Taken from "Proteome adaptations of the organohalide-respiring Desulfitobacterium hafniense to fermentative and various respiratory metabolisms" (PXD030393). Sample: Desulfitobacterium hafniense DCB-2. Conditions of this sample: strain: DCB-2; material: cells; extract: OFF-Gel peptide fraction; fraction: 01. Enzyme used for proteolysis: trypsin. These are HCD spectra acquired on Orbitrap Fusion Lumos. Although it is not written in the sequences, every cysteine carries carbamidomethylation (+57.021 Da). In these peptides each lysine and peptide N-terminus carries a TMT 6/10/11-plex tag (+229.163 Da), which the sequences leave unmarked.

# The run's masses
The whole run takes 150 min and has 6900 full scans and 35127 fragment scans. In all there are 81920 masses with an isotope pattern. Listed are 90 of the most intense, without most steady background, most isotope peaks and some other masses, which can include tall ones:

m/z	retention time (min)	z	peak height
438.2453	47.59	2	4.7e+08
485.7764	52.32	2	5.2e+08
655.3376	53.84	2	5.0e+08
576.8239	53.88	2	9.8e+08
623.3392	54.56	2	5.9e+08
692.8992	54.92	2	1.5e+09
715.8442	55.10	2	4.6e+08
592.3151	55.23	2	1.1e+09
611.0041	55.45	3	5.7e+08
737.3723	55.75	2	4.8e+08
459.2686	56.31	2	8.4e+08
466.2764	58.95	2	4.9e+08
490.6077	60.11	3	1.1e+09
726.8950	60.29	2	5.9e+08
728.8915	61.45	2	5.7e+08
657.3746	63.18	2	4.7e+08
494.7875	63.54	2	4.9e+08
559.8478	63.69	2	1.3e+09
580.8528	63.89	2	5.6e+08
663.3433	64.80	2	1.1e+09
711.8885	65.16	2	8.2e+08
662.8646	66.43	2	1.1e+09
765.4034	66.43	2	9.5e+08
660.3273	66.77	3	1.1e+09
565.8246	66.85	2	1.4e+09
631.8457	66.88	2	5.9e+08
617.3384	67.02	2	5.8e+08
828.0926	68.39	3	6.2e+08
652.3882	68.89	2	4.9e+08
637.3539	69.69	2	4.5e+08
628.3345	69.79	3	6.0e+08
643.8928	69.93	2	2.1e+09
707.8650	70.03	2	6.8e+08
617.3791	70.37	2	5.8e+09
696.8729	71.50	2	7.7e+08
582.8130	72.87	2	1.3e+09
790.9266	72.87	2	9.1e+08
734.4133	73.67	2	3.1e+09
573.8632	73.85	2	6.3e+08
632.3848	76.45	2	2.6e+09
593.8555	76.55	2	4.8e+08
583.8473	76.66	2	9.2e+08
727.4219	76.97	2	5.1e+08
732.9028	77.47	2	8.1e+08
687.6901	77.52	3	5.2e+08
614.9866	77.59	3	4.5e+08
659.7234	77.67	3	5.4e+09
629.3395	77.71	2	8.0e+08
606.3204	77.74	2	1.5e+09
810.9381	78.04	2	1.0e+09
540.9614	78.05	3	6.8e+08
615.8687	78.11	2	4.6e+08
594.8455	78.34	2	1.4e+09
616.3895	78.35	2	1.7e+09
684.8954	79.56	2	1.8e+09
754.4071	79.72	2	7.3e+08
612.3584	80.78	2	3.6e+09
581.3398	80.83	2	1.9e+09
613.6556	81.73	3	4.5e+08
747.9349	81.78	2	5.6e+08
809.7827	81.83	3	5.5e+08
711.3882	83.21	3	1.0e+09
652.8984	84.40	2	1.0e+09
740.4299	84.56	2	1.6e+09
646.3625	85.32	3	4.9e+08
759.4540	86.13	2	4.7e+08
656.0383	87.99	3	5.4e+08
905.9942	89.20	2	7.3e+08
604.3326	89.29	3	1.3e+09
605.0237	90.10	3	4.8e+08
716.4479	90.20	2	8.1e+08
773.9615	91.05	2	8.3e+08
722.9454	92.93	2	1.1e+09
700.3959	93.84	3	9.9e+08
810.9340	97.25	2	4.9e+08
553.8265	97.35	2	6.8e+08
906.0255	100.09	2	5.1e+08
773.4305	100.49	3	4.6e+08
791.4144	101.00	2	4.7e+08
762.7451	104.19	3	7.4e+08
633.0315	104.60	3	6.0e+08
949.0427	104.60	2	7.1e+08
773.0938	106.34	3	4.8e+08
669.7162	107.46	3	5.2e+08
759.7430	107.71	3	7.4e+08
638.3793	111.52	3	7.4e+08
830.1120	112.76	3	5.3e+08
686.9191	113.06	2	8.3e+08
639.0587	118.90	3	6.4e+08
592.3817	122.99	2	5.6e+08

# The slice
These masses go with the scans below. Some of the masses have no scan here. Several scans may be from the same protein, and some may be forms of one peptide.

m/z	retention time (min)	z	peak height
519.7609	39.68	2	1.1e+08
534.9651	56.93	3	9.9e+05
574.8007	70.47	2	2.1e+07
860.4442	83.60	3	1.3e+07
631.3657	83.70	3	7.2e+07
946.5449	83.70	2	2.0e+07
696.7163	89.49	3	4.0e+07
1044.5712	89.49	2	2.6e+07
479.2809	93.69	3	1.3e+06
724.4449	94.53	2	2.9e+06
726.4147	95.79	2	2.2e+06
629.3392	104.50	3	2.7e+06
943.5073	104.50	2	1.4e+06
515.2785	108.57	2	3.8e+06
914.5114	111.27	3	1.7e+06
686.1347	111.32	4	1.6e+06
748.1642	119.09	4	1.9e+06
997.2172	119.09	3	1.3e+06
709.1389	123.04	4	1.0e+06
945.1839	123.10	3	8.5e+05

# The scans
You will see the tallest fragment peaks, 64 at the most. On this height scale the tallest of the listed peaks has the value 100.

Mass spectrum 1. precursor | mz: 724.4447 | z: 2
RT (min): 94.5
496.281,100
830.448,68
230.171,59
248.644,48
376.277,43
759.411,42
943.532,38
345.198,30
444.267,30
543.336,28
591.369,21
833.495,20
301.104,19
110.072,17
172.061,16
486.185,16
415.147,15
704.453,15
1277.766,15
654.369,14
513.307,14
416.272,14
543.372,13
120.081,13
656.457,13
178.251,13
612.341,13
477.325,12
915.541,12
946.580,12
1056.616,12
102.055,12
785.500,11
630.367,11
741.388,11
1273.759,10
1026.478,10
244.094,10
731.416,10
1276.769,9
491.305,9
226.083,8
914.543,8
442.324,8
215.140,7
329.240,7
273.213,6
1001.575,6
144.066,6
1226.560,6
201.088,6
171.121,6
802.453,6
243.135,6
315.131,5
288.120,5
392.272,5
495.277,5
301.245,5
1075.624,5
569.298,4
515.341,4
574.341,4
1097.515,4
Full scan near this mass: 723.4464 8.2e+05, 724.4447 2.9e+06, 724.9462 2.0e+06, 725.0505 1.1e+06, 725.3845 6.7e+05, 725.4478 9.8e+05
Top candidate: not identified

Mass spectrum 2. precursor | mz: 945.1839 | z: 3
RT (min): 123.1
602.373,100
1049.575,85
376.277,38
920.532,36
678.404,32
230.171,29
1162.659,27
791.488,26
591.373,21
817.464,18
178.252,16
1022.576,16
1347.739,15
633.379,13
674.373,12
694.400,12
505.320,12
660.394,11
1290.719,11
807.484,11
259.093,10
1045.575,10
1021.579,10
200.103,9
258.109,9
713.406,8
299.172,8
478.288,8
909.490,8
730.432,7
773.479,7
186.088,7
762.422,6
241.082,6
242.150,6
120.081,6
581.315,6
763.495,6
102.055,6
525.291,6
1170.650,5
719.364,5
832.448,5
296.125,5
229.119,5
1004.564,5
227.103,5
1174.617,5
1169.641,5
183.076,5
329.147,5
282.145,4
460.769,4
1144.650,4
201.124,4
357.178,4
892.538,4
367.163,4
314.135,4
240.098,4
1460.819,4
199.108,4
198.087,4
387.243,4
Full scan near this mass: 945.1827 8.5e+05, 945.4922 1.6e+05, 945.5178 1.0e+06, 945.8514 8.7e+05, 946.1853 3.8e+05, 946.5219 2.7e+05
Top candidate: TFLSIEEIQGLAQEVESQPEK
How sure: confident
Marked peaks:
mz,ion
376.277,y1
505.320,y2
602.373,y3
730.432,y4
817.464,y5
1045.575,y7
1174.617,y8
478.288,b2
591.373,b3
678.404,b4
791.488,b5
920.532,b6
1049.575,b7
1162.659,b8
1290.719,b9
1347.739,b10
1460.819,b11
713.406,y4-NH3
660.394,b4-H2O
773.479,b5-H2O
1144.650,b8-H2O
763.495,a5
892.538,a6
1021.579,a7
186.088,internal QG
199.108,internal PE-CO
200.103,internal AQ
201.124,internal LS
227.103,internal PE
229.119,internal EV
240.098,internal QE-H2O
241.082,internal EE-H2O
242.150,internal IQ
258.109,internal QE
259.093,internal EE
299.172,internal IQG
329.147,internal AQE
357.178,internal QEV
102.055,imm(E)
120.081,imm(F)
230.171,tag ion

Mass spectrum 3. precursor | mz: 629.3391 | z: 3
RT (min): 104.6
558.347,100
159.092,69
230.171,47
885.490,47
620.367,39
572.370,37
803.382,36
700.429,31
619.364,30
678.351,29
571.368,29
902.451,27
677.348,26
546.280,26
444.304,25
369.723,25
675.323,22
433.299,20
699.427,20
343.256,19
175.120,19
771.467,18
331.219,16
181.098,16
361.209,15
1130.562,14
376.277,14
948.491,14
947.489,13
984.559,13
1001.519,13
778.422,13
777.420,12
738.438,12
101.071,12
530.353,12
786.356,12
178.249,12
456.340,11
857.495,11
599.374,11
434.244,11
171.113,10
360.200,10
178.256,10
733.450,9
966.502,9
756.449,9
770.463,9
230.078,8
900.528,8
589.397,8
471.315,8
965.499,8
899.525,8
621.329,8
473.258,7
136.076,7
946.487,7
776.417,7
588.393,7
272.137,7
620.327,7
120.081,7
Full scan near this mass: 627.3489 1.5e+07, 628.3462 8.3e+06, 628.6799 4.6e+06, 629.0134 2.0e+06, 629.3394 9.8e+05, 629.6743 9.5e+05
Top candidate: TLNPTEVVQEWANR
How sure: confident
Marked peaks:
mz,ion
175.120,y1
360.200,y3
546.280,y4
675.323,y5
803.382,y6
902.451,y7
1001.519,y8
1130.562,y9
331.219,b1
444.304,b2
558.347,b3
756.449,b5
885.490,b6
984.559,b7
272.137,y2-NH3
786.356,y6-NH3
738.438,b5-H2O
530.353,a3
857.495,a6
101.071,imm(Q)
159.092,imm(W)
230.171,tag ion

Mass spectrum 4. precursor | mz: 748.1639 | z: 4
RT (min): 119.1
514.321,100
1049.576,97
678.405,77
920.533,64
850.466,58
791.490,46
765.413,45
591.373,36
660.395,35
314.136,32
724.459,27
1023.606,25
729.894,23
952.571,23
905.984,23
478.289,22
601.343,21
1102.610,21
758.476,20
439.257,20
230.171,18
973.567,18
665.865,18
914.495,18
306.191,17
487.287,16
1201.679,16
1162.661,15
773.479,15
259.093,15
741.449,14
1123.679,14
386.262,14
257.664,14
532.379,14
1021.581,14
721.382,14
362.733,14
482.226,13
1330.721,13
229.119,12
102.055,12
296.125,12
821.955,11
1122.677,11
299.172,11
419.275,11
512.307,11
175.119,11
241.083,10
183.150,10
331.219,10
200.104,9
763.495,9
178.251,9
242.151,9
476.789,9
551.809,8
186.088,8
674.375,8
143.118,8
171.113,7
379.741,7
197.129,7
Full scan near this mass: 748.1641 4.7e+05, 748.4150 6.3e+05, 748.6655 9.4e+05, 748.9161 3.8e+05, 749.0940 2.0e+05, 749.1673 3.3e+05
Against scan 2, this peptide measures about 156.10 Da heavier. Shared peaks include that scan's b2, b3, b4, b5, b6, b7 and b8. Moved by the same mass: scan 2's y1 to 532.379 (y2 here), y3 to 758.476 (y4 here), y5 to 973.567 (y6 here), y7 to 1201.679 (y8 here), y8 to 1330.721 (y9 here).
Top candidate: TFLSIEEIQGLAQEVESQPEKR
How sure: confident
Marked peaks:
mz,ion
175.119,y1
532.379,y2
758.476,y4
379.741,y4^2
973.567,y6
487.287,y6^2
1102.610,y7
551.809,y7^2
1201.679,y8
601.343,y8^2
1330.721,y9
665.865,y9^2
729.894,y10^2
765.413,y11^2
821.955,y12^2
850.466,y13^2
914.495,y14^2
331.219,b1
478.289,b2
591.373,b3
678.405,b4
791.490,b5
920.533,b6
1049.576,b7
1162.661,b8
741.449,y4-NH3
721.382,y10-NH3^2
905.984,y14-NH3^2
660.395,b4-H2O
773.479,b5-H2O
763.495,a5
1021.581,a7
143.118,internal GL-CO
171.113,internal GL
186.088,internal QG
200.104,internal AQ
229.119,internal EV
241.083,internal EE-H2O
242.151,internal IQ
259.093,internal EE
299.172,internal IQG
102.055,imm(E)
230.171,tag ion

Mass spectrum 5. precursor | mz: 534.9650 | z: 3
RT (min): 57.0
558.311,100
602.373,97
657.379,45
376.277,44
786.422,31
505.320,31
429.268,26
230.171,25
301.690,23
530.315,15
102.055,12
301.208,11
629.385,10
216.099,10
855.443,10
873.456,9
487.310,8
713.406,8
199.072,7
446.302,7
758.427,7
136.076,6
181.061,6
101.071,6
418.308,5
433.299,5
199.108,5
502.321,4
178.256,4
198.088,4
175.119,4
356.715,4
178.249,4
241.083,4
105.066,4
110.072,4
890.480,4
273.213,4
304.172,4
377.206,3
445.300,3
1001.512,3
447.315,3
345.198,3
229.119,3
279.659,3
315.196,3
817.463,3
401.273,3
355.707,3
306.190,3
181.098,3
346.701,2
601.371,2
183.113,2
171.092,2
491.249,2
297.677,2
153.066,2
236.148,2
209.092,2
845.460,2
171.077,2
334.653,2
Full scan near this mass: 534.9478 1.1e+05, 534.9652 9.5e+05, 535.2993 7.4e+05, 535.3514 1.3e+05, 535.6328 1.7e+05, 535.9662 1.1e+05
Compared with scan 2, the neutral mass is about 1230.66 Da lighter. Shared peaks include scan 2's y1, y2, y3 and y5.
Top candidate: AQEVESQPEK
How sure: confident
Marked peaks:
mz,ion
376.277,y1
505.320,y2
602.373,y3
301.690,y3^2
817.463,y5
301.208,b1
429.268,b2
558.311,b3
657.379,b4
786.422,b5
873.456,b6
1001.512,b7
487.310,y2-H2O
713.406,y4-NH3
356.715,y4-H2O^2
855.443,b6-H2O
273.213,a1
401.273,a2
530.315,a3
629.385,a4
758.427,a5
845.460,a6
198.088,internal SQ-H2O
216.099,internal SQ
229.119,internal EV
101.071,imm(Q)
102.055,imm(E)
230.171,tag ion

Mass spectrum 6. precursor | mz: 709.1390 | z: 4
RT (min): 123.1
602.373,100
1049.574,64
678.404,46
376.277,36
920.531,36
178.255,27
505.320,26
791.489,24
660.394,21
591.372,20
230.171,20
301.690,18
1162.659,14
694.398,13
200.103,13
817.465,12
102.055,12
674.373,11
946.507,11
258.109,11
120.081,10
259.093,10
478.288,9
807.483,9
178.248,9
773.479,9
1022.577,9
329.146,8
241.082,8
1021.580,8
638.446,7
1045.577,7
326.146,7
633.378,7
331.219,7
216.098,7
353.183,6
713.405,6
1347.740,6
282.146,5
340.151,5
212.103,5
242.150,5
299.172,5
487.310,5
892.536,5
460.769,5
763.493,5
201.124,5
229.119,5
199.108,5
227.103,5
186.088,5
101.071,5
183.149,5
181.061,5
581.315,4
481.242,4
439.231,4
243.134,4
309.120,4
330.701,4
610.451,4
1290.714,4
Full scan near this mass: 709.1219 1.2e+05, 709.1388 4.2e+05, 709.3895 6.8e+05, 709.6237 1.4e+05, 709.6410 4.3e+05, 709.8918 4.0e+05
Same neutral mass as scan 2, at another charge and at about the same time. Recurring here: scan 2's b8, b9, b10, y1, y2, y3, y5 and y7.
Top candidate: TFLSIEEIQGLAQEVESQPEK
How sure: confident
Marked peaks:
mz,ion
376.277,y1
505.320,y2
602.373,y3
301.690,y3^2
817.465,y5
946.507,y6
1045.577,y7
331.219,b1
478.288,b2
591.372,b3
678.404,b4
791.489,b5
920.531,b6
1049.574,b7
1162.659,b8
1290.714,b9
1347.740,b10
487.310,y2-H2O
713.405,y4-NH3
660.394,b4-H2O
773.479,b5-H2O
763.493,a5
892.536,a6
1021.580,a7
186.088,internal QG
199.108,internal PE-CO
200.103,internal AQ
201.124,internal LS
216.098,internal SQ
227.103,internal PE
229.119,internal EV
241.082,internal EE-H2O
242.150,internal IQ
243.134,internal IE
258.109,internal QE
259.093,internal EE
299.172,internal IQG
329.146,internal AQE
101.071,imm(Q)
102.055,imm(E)
120.081,imm(F)
230.171,tag ion
1022.577,a7 isotope

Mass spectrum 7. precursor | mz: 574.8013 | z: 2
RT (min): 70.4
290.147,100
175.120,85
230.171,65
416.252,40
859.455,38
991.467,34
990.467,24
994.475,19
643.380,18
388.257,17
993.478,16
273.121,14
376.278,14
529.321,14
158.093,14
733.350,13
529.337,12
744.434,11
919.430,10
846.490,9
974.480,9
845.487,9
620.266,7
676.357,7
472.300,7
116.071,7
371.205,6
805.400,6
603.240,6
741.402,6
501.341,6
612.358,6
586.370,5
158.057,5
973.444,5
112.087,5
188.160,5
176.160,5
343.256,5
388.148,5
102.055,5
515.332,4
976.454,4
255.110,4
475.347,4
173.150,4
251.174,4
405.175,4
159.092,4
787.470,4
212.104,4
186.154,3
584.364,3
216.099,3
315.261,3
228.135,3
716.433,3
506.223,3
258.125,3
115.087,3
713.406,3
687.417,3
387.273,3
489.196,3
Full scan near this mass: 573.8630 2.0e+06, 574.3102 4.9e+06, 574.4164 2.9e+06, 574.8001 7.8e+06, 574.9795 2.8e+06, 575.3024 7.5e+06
Top candidate: WINTDDR
How sure: confident
Marked peaks:
mz,ion
175.120,y1
290.147,y2
405.175,y3
506.223,y4
620.266,y5
733.350,y6
416.252,b1
529.337,b2
643.380,b3
744.434,b4
859.455,b5
974.480,b6
158.093,y1-NH3
273.121,y2-NH3
388.148,y3-NH3
489.196,y4-NH3
603.240,y5-NH3
388.257,a1
501.341,a2
716.433,a4
216.099,internal NT
228.135,internal IN
112.087,imm(R-NH3)
159.092,imm(W)
230.171,tag ion

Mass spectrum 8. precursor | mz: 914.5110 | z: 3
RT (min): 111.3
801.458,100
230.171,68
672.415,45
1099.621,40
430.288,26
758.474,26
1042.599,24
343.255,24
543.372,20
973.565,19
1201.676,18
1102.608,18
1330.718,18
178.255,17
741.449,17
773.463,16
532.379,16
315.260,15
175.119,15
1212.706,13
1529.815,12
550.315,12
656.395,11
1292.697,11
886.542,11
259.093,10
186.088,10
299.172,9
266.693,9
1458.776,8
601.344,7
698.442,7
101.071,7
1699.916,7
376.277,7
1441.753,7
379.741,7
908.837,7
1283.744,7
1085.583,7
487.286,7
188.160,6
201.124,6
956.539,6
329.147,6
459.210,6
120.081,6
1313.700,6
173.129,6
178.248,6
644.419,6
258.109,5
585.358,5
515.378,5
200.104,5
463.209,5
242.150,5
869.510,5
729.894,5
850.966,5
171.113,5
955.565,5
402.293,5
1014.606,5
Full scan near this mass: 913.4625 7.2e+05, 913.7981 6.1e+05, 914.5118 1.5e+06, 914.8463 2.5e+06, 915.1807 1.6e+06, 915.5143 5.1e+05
Relative to scan 4, the neutral mass is about 248.12 Da lighter. Recurring here: scan 4's y4^2, y6, y6^2, y7, y8, y8^2, y9 and y10^2. Shifted by that mass: that scan's b3 to 343.255 (b1 here), b4 to 430.288 (b2 here), b5 to 543.372 (b3 here), b6 to 672.415 (b4 here), b7 to 801.458 (b5 here).
Top candidate: LSIEEIQGLAQEVESQPEKR
How sure: confident
Marked peaks:
mz,ion
175.119,y1
532.379,y2
266.693,y2^2
758.474,y4
379.741,y4^2
973.565,y6
487.286,y6^2
1102.608,y7
1201.676,y8
601.344,y8^2
1330.718,y9
1458.776,y10
729.894,y10^2
1529.815,y11
1699.916,y13
343.255,b1
430.288,b2
543.372,b3
672.415,b4
801.458,b5
1042.599,b7
1099.621,b8
1212.706,b9
1283.744,b10
741.449,y4-NH3
869.510,y5-NH3
956.539,y6-NH3
1085.583,y7-NH3
1313.700,y9-NH3
1441.753,y10-NH3
315.260,a1
402.293,a2
515.378,a3
644.419,a4
773.463,a5
1014.606,a7
908.837,prec-NH3^3
171.113,internal GL
173.129,internal SI-CO
186.088,internal QG
200.104,internal AQ
201.124,internal SI
242.150,internal IQ
258.109,internal QE
259.093,internal EE
299.172,internal IQG
329.147,internal AQE
459.210,internal SIEE
101.071,imm(Q)
230.171,tag ion

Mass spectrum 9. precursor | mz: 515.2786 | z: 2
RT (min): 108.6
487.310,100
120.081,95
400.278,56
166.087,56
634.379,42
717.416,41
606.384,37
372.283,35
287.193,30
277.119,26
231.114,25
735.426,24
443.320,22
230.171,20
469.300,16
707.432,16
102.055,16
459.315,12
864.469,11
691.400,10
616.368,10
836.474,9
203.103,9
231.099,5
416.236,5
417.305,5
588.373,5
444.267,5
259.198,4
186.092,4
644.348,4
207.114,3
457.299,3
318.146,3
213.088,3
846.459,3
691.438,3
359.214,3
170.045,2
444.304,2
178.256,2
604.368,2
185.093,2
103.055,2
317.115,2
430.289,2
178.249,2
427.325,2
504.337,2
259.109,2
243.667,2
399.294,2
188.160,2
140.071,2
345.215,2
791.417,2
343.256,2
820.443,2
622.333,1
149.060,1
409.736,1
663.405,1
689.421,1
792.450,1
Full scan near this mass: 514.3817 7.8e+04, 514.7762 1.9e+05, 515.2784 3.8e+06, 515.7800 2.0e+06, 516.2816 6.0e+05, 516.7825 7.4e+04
Top candidate: GISFTEF
How sure: confident
Marked peaks:
mz,ion
166.087,y1
287.193,b1
400.278,b2
487.310,b3
634.379,b4
735.426,b5
864.469,b6
277.119,y2-H2O
469.300,b3-H2O
616.368,b4-H2O
717.416,b5-H2O
846.459,b6-H2O
259.198,a1
372.283,a2
459.315,a3
606.384,a4
707.432,a5
836.474,a6
203.103,internal TE-CO
213.088,internal TE-H2O
231.099,internal TE
102.055,imm(E)
120.081,imm(F)
230.171,tag ion

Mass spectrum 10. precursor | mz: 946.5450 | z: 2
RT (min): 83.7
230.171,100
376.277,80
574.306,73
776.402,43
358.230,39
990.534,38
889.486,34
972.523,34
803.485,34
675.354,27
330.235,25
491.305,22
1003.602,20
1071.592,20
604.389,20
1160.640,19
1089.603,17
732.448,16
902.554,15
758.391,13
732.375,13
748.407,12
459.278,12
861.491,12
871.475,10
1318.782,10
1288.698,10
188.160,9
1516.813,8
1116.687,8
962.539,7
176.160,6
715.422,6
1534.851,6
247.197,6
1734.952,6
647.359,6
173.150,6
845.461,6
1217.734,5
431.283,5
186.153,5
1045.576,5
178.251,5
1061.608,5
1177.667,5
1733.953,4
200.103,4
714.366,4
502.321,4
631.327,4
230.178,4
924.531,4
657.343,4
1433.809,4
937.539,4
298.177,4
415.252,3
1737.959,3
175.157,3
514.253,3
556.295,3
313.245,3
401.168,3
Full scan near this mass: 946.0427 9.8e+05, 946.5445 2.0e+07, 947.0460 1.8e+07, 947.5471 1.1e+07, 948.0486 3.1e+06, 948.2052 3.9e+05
Top candidate: QTDTTLTVAQLDK
How sure: confident
Marked peaks:
mz,ion
376.277,y1
491.305,y2
604.389,y3
732.448,y4
803.485,y5
902.554,y6
1003.602,y7
1116.687,y8
1217.734,y9
1318.782,y10
1433.809,y11
1534.851,y12
358.230,b1
459.278,b2
574.306,b3
675.354,b4
776.402,b5
889.486,b6
990.534,b7
1089.603,b8
1160.640,b9
1288.698,b10
1516.813,b12
715.422,y4-NH3
556.295,b3-H2O
657.343,b4-H2O
758.391,b5-H2O
871.475,b6-H2O
972.523,b7-H2O
1071.592,b8-H2O
330.235,a1
431.283,a2
647.359,a4
748.407,a5
861.491,a6
962.539,a7
1061.608,a8
937.539,prec-H2O^2
200.103,internal AQ
230.171,tag ion

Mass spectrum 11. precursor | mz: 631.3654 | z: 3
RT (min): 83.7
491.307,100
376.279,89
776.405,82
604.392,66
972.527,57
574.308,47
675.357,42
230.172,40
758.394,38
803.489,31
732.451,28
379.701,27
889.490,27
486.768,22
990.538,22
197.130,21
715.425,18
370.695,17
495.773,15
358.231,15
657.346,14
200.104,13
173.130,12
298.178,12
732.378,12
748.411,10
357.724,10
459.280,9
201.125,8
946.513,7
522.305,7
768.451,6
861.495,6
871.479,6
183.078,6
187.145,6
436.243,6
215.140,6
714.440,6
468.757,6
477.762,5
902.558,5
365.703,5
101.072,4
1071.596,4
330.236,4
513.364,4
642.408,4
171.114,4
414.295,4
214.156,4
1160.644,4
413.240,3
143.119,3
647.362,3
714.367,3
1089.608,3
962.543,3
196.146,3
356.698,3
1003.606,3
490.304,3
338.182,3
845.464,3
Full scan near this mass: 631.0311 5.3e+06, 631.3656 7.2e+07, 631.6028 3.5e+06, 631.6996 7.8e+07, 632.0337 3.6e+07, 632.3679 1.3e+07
Same neutral mass as scan 10, at another charge and at about the same time. The peaks in common include that scan's b9, y1, y2, y3, y4, y5, y6 and y7.
Top candidate: QTDTTLTVAQLDK
How sure: confident
Marked peaks:
mz,ion
376.279,y1
491.307,y2
604.392,y3
732.451,y4
803.489,y5
902.558,y6
1003.606,y7
358.231,b1
459.280,b2
574.308,b3
675.357,b4
776.405,b5
889.490,b6
990.538,b7
1089.608,b8
1160.644,b9
714.440,y4-H2O
715.425,y4-NH3
357.724,y4-H2O^2
657.346,b4-H2O
758.394,b5-H2O
871.479,b6-H2O
972.527,b7-H2O
1071.596,b8-H2O
330.236,a1
647.362,a4
748.411,a5
861.495,a6
962.543,a7
143.119,internal VA-CO
171.114,internal VA
173.130,internal TV-CO
187.145,internal TL-CO
197.130,internal TL-H2O
200.104,internal AQ
201.125,internal TV
215.140,internal TL
101.072,imm(Q)
230.172,tag ion

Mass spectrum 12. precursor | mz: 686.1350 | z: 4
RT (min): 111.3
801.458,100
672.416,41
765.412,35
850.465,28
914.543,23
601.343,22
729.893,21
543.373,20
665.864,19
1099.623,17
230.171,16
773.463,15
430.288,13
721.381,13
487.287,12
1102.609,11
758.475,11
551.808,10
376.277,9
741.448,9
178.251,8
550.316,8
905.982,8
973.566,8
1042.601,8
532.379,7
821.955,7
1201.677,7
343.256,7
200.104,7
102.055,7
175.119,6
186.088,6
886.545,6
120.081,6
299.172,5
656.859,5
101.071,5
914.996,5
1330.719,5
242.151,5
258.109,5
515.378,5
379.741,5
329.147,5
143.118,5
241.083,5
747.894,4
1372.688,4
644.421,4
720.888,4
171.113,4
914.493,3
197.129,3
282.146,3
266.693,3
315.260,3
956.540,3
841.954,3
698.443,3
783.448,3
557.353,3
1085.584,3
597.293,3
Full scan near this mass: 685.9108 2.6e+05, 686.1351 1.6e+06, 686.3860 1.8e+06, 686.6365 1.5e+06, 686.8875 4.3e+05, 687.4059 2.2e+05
Same neutral mass as scan 8, in a different charge state and at about the same time. The peaks in common include that scan's y4^2, y6, y6^2, y7, y8, y8^2, y9 and y10^2.
Top candidate: LSIEEIQGLAQEVESQPEKR
How sure: confident
Marked peaks:
mz,ion
175.119,y1
532.379,y2
266.693,y2^2
758.475,y4
379.741,y4^2
973.566,y6
487.287,y6^2
1102.609,y7
551.808,y7^2
1201.677,y8
601.343,y8^2
1330.719,y9
665.864,y9^2
729.893,y10^2
765.412,y11^2
821.955,y12^2
850.465,y13^2
914.493,y14^2
343.256,b1
430.288,b2
543.373,b3
672.416,b4
801.458,b5
914.543,b6
1042.601,b7
1099.623,b8
741.448,y4-NH3
956.540,y6-NH3
1085.584,y7-NH3
656.859,y9-H2O^2
720.888,y10-H2O^2
721.381,y10-NH3^2
841.954,y13-NH3^2
905.982,y14-NH3^2
783.448,b5-H2O
315.260,a1
515.378,a3
644.421,a4
773.463,a5
886.545,a6
143.118,internal GL-CO
171.113,internal GL
186.088,internal QG
200.104,internal AQ
242.151,internal IQ
258.109,internal QE
299.172,internal IQG
329.147,internal AQE
101.071,imm(Q)
102.055,imm(E)
230.171,tag ion
914.996,y14^2 isotope

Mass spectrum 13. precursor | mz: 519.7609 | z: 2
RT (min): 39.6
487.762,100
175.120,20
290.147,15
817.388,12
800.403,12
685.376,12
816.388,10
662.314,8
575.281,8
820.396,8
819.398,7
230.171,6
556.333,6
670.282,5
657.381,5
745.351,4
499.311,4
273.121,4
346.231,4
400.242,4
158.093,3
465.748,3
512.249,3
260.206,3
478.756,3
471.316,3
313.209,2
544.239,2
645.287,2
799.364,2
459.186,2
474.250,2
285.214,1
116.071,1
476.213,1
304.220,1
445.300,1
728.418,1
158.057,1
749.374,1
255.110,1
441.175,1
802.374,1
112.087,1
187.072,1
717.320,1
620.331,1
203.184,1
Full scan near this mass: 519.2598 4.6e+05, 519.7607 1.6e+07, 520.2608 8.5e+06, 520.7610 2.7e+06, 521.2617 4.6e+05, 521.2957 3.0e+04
Top candidate: M[Oxidation]SVGEDR
How sure: confident
Marked peaks:
mz,ion
175.120,y1
290.147,y2
476.213,y4
575.281,y5
662.314,y6
620.331,b4
749.374,b5
158.093,y1-NH3
273.121,y2-NH3
459.186,y4-NH3
645.287,y6-NH3
400.242,b2-CH4SO
499.311,b3-CH4SO
556.333,b4-CH4SO
685.376,b5-CH4SO
800.403,b6-CH4SO
487.762,prec-CH4SO^2
112.087,imm(R-NH3)
230.171,tag ion

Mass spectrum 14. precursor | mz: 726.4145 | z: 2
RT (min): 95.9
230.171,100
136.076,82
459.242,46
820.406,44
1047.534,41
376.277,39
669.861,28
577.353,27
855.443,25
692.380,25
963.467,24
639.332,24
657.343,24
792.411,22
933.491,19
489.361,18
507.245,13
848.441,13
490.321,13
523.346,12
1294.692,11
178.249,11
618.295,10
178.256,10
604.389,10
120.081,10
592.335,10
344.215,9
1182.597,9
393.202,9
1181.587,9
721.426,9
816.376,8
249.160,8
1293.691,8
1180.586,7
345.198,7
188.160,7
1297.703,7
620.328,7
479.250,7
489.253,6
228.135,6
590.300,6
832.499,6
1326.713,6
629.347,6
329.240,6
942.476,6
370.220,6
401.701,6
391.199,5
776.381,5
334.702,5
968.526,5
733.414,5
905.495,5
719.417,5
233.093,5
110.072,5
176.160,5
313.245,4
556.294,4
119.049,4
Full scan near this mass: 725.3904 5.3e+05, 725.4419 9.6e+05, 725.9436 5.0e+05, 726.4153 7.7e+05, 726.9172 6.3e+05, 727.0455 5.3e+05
Top candidate: M[Dioxidation]NILDDLK
How sure: probable
Marked peaks:
mz,ion
376.277,y1
489.361,y2
604.389,y3
719.417,y4
832.499,y5
393.202,b1
507.245,b2
620.328,b3
733.414,b4
848.441,b5
963.467,b6
479.250,a2
592.335,a3
230.171,tag ion

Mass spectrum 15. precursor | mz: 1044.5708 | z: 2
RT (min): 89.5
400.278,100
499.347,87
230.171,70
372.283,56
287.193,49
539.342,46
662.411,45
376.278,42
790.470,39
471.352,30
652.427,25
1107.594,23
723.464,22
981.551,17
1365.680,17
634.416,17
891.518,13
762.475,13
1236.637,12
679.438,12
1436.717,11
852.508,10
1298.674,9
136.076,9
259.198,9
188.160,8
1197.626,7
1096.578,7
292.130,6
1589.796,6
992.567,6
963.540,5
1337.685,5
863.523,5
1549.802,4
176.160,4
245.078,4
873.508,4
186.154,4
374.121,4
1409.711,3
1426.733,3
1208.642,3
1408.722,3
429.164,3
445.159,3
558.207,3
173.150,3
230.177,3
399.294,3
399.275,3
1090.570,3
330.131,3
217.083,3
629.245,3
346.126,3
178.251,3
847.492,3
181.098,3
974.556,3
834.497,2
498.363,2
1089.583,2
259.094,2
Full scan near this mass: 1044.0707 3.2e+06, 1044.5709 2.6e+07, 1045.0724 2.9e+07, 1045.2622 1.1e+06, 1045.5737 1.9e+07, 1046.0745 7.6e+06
Top candidate: GLVYQTTDEEALYK
How sure: confident
Marked peaks:
mz,ion
376.278,y1
539.342,y2
652.427,y3
723.464,y4
852.508,y5
981.551,y6
1096.578,y7
1197.626,y8
1298.674,y9
1426.733,y10
1589.796,y11
287.193,b1
400.278,b2
499.347,b3
662.411,b4
790.470,b5
891.518,b6
992.567,b7
1107.594,b8
1236.637,b9
1365.680,b10
1436.717,b11
1549.802,b12
634.416,y3-H2O
834.497,y5-H2O
963.540,y6-H2O
1408.722,y10-H2O
1409.711,y10-NH3
873.508,b6-H2O
974.556,b7-H2O
1089.583,b8-H2O
1090.570,b8-NH3
259.198,a1
372.283,a2
471.352,a3
762.475,a5
863.523,a6
1208.642,a9
1337.685,a10
217.083,internal TD
245.078,internal DE
259.094,internal EE
292.130,internal YQ
330.131,internal EEA
346.126,internal TDE
374.121,internal DEE
445.159,internal DEEA
136.076,imm(Y)
230.171,tag ion

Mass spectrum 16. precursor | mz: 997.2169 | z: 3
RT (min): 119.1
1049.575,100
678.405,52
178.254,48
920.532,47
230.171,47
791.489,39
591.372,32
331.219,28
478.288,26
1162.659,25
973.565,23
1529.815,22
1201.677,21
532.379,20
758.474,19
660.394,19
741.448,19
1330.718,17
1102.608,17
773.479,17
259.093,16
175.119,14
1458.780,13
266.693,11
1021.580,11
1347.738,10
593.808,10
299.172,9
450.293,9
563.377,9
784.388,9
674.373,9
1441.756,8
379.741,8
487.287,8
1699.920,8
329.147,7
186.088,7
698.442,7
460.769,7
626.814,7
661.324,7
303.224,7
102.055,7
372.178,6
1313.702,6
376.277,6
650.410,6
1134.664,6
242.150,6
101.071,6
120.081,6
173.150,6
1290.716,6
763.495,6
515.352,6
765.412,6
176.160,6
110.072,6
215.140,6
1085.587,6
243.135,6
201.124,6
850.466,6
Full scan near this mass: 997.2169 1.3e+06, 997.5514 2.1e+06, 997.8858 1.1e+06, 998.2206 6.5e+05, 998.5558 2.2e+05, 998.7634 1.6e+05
Same neutral mass as scan 4, at another charge and at about the same time. The peaks in common include scan 4's y4^2, y6, y6^2, y7, y8, y9, y11^2 and y13^2.
Top candidate: TFLSIEEIQGLAQEVESQPEKR
How sure: confident
Marked peaks:
mz,ion
175.119,y1
532.379,y2
266.693,y2^2
758.474,y4
379.741,y4^2
973.565,y6
487.287,y6^2
1102.608,y7
1201.677,y8
1330.718,y9
1458.780,y10
1529.815,y11
765.412,y11^2
1699.920,y13
850.466,y13^2
331.219,b1
478.288,b2
591.372,b3
678.405,b4
791.489,b5
920.532,b6
1049.575,b7
1162.659,b8
1290.716,b9
1347.738,b10
515.352,y2-NH3
741.448,y4-NH3
1085.587,y7-NH3
1313.702,y9-NH3
1441.756,y10-NH3
660.394,b4-H2O
773.479,b5-H2O
303.224,a1
450.293,a2
563.377,a3
650.410,a4
763.495,a5
1021.580,a7
1134.664,a8
186.088,internal QG
201.124,internal LS
215.140,internal IE-CO
242.150,internal IQ
243.135,internal IE
259.093,internal EE
299.172,internal IQG
329.147,internal AQE
372.178,internal IEE
101.071,imm(Q)
102.055,imm(E)
120.081,imm(F)
230.171,tag ion

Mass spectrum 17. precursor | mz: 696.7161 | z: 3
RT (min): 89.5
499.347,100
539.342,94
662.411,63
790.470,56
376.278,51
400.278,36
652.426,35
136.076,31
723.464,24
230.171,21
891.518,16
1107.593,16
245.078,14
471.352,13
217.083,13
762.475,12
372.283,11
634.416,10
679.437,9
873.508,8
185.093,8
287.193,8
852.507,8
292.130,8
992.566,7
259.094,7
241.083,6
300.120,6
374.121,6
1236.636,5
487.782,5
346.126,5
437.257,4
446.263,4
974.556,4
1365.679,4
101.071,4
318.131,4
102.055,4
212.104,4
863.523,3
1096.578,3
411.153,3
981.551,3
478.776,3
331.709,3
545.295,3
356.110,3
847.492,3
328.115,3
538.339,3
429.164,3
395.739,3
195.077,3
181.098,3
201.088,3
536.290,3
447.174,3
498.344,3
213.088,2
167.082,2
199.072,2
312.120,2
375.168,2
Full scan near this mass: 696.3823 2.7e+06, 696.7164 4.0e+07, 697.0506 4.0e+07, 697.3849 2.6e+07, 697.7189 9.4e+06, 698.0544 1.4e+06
The same neutral mass as scan 15, in a different charge state and at about the same time. The peaks in common include that scan's b10, y1, y2, y3, y4, y5, y6 and y7.
Top candidate: GLVYQTTDEEALYK
How sure: confident
Marked peaks:
mz,ion
376.278,y1
539.342,y2
652.426,y3
723.464,y4
852.507,y5
981.551,y6
1096.578,y7
287.193,b1
400.278,b2
499.347,b3
662.411,b4
790.470,b5
891.518,b6
992.566,b7
1107.593,b8
1236.636,b9
1365.679,b10
634.416,y3-H2O
873.508,b6-H2O
974.556,b7-H2O
372.283,a2
471.352,a3
762.475,a5
863.523,a6
199.072,internal TD-H2O
201.088,internal EA
217.083,internal TD
241.083,internal EE-H2O
245.078,internal DE
259.094,internal EE
292.130,internal YQ
300.120,internal TTD-H2O
318.131,internal TTD
328.115,internal TDE-H2O
346.126,internal TDE
356.110,internal DEE-H2O
374.121,internal DEE
447.174,internal TTDE
101.071,imm(Q)
102.055,imm(E)
136.076,imm(Y)
230.171,tag ion

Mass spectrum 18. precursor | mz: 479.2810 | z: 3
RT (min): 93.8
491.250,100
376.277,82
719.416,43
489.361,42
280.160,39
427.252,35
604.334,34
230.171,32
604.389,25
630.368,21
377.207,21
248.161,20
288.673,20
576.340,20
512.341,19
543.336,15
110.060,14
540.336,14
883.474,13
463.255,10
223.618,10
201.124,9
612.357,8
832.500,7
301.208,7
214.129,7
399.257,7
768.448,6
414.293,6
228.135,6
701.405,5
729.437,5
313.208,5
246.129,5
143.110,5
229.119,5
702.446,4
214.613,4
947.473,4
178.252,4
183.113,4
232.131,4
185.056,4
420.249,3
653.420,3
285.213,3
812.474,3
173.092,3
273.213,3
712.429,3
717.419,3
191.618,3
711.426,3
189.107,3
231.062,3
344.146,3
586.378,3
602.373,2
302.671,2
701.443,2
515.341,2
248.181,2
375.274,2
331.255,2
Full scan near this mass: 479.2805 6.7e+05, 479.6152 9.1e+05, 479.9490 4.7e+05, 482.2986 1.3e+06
Relative to scan 14, this peptide measures about 15.99 Da lighter. Recurring here: that scan's y1, y2, y3, y4 and y5. Shifted by that mass: scan 14's b1 to 377.207, b2 to 491.250, b3 to 604.334, b4 to 717.419, b6 to 947.473.
Top candidate: M[Oxidation]NILDDLK
How sure: confident
Marked peaks:
mz,ion
376.277,y1
489.361,y2
604.389,y3
719.416,y4
832.500,y5
377.207,b1
491.250,b2
604.334,b3
717.419,b4
947.473,b6
586.378,y3-H2O
701.405,y4-H2O
427.252,b2-CH4SO
540.336,b3-CH4SO
653.420,b4-CH4SO
768.448,b5-CH4SO
883.474,b6-CH4SO
463.255,a2
576.340,a3
201.124,internal LD-CO
228.135,internal NI
229.119,internal LD
231.062,internal DD
344.146,internal LDD
230.171,tag ion

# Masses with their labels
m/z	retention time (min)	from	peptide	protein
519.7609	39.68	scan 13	M[Oxidation]SVGEDR	tyrS
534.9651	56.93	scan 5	AQEVESQPEK	tyrS
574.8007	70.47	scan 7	WINTDDR	tyrS
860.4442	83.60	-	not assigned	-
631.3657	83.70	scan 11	QTDTTLTVAQLDK	tyrS
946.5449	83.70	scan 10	QTDTTLTVAQLDK	tyrS
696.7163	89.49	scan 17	GLVYQTTDEEALYK	tyrS
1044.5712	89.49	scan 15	GLVYQTTDEEALYK	tyrS
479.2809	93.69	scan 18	M[Oxidation]NILDDLK	tyrS
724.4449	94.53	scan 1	not assigned	-
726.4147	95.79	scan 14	M[Dioxidation]NILDDLK	tyrS
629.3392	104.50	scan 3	TLNPTEVVQEWANR	tyrS
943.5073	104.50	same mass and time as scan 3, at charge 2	TLNPTEVVQEWANR	tyrS
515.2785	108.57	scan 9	GISFTEF	tyrS
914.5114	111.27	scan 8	LSIEEIQGLAQEVESQPEKR	tyrS
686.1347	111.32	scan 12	LSIEEIQGLAQEVESQPEKR	tyrS
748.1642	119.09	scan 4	TFLSIEEIQGLAQEVESQPEKR	tyrS
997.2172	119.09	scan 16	TFLSIEEIQGLAQEVESQPEKR	tyrS
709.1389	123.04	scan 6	TFLSIEEIQGLAQEVESQPEK	tyrS
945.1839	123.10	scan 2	TFLSIEEIQGLAQEVESQPEK	tyrS

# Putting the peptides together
- Scans 2, 3, 4, 5, 6, 7, 8, 9, 10, 11, 12, 13, 14, 15, 16, 17 and 18: 11 peptides of Tyrosine--tRNA ligase (tyrS, B8G0N6). These scans cover residues 1-8, 11-24, 86-99, 160-166, 208-214, 256-262, 272-293 and 387-399 of its 420 residues.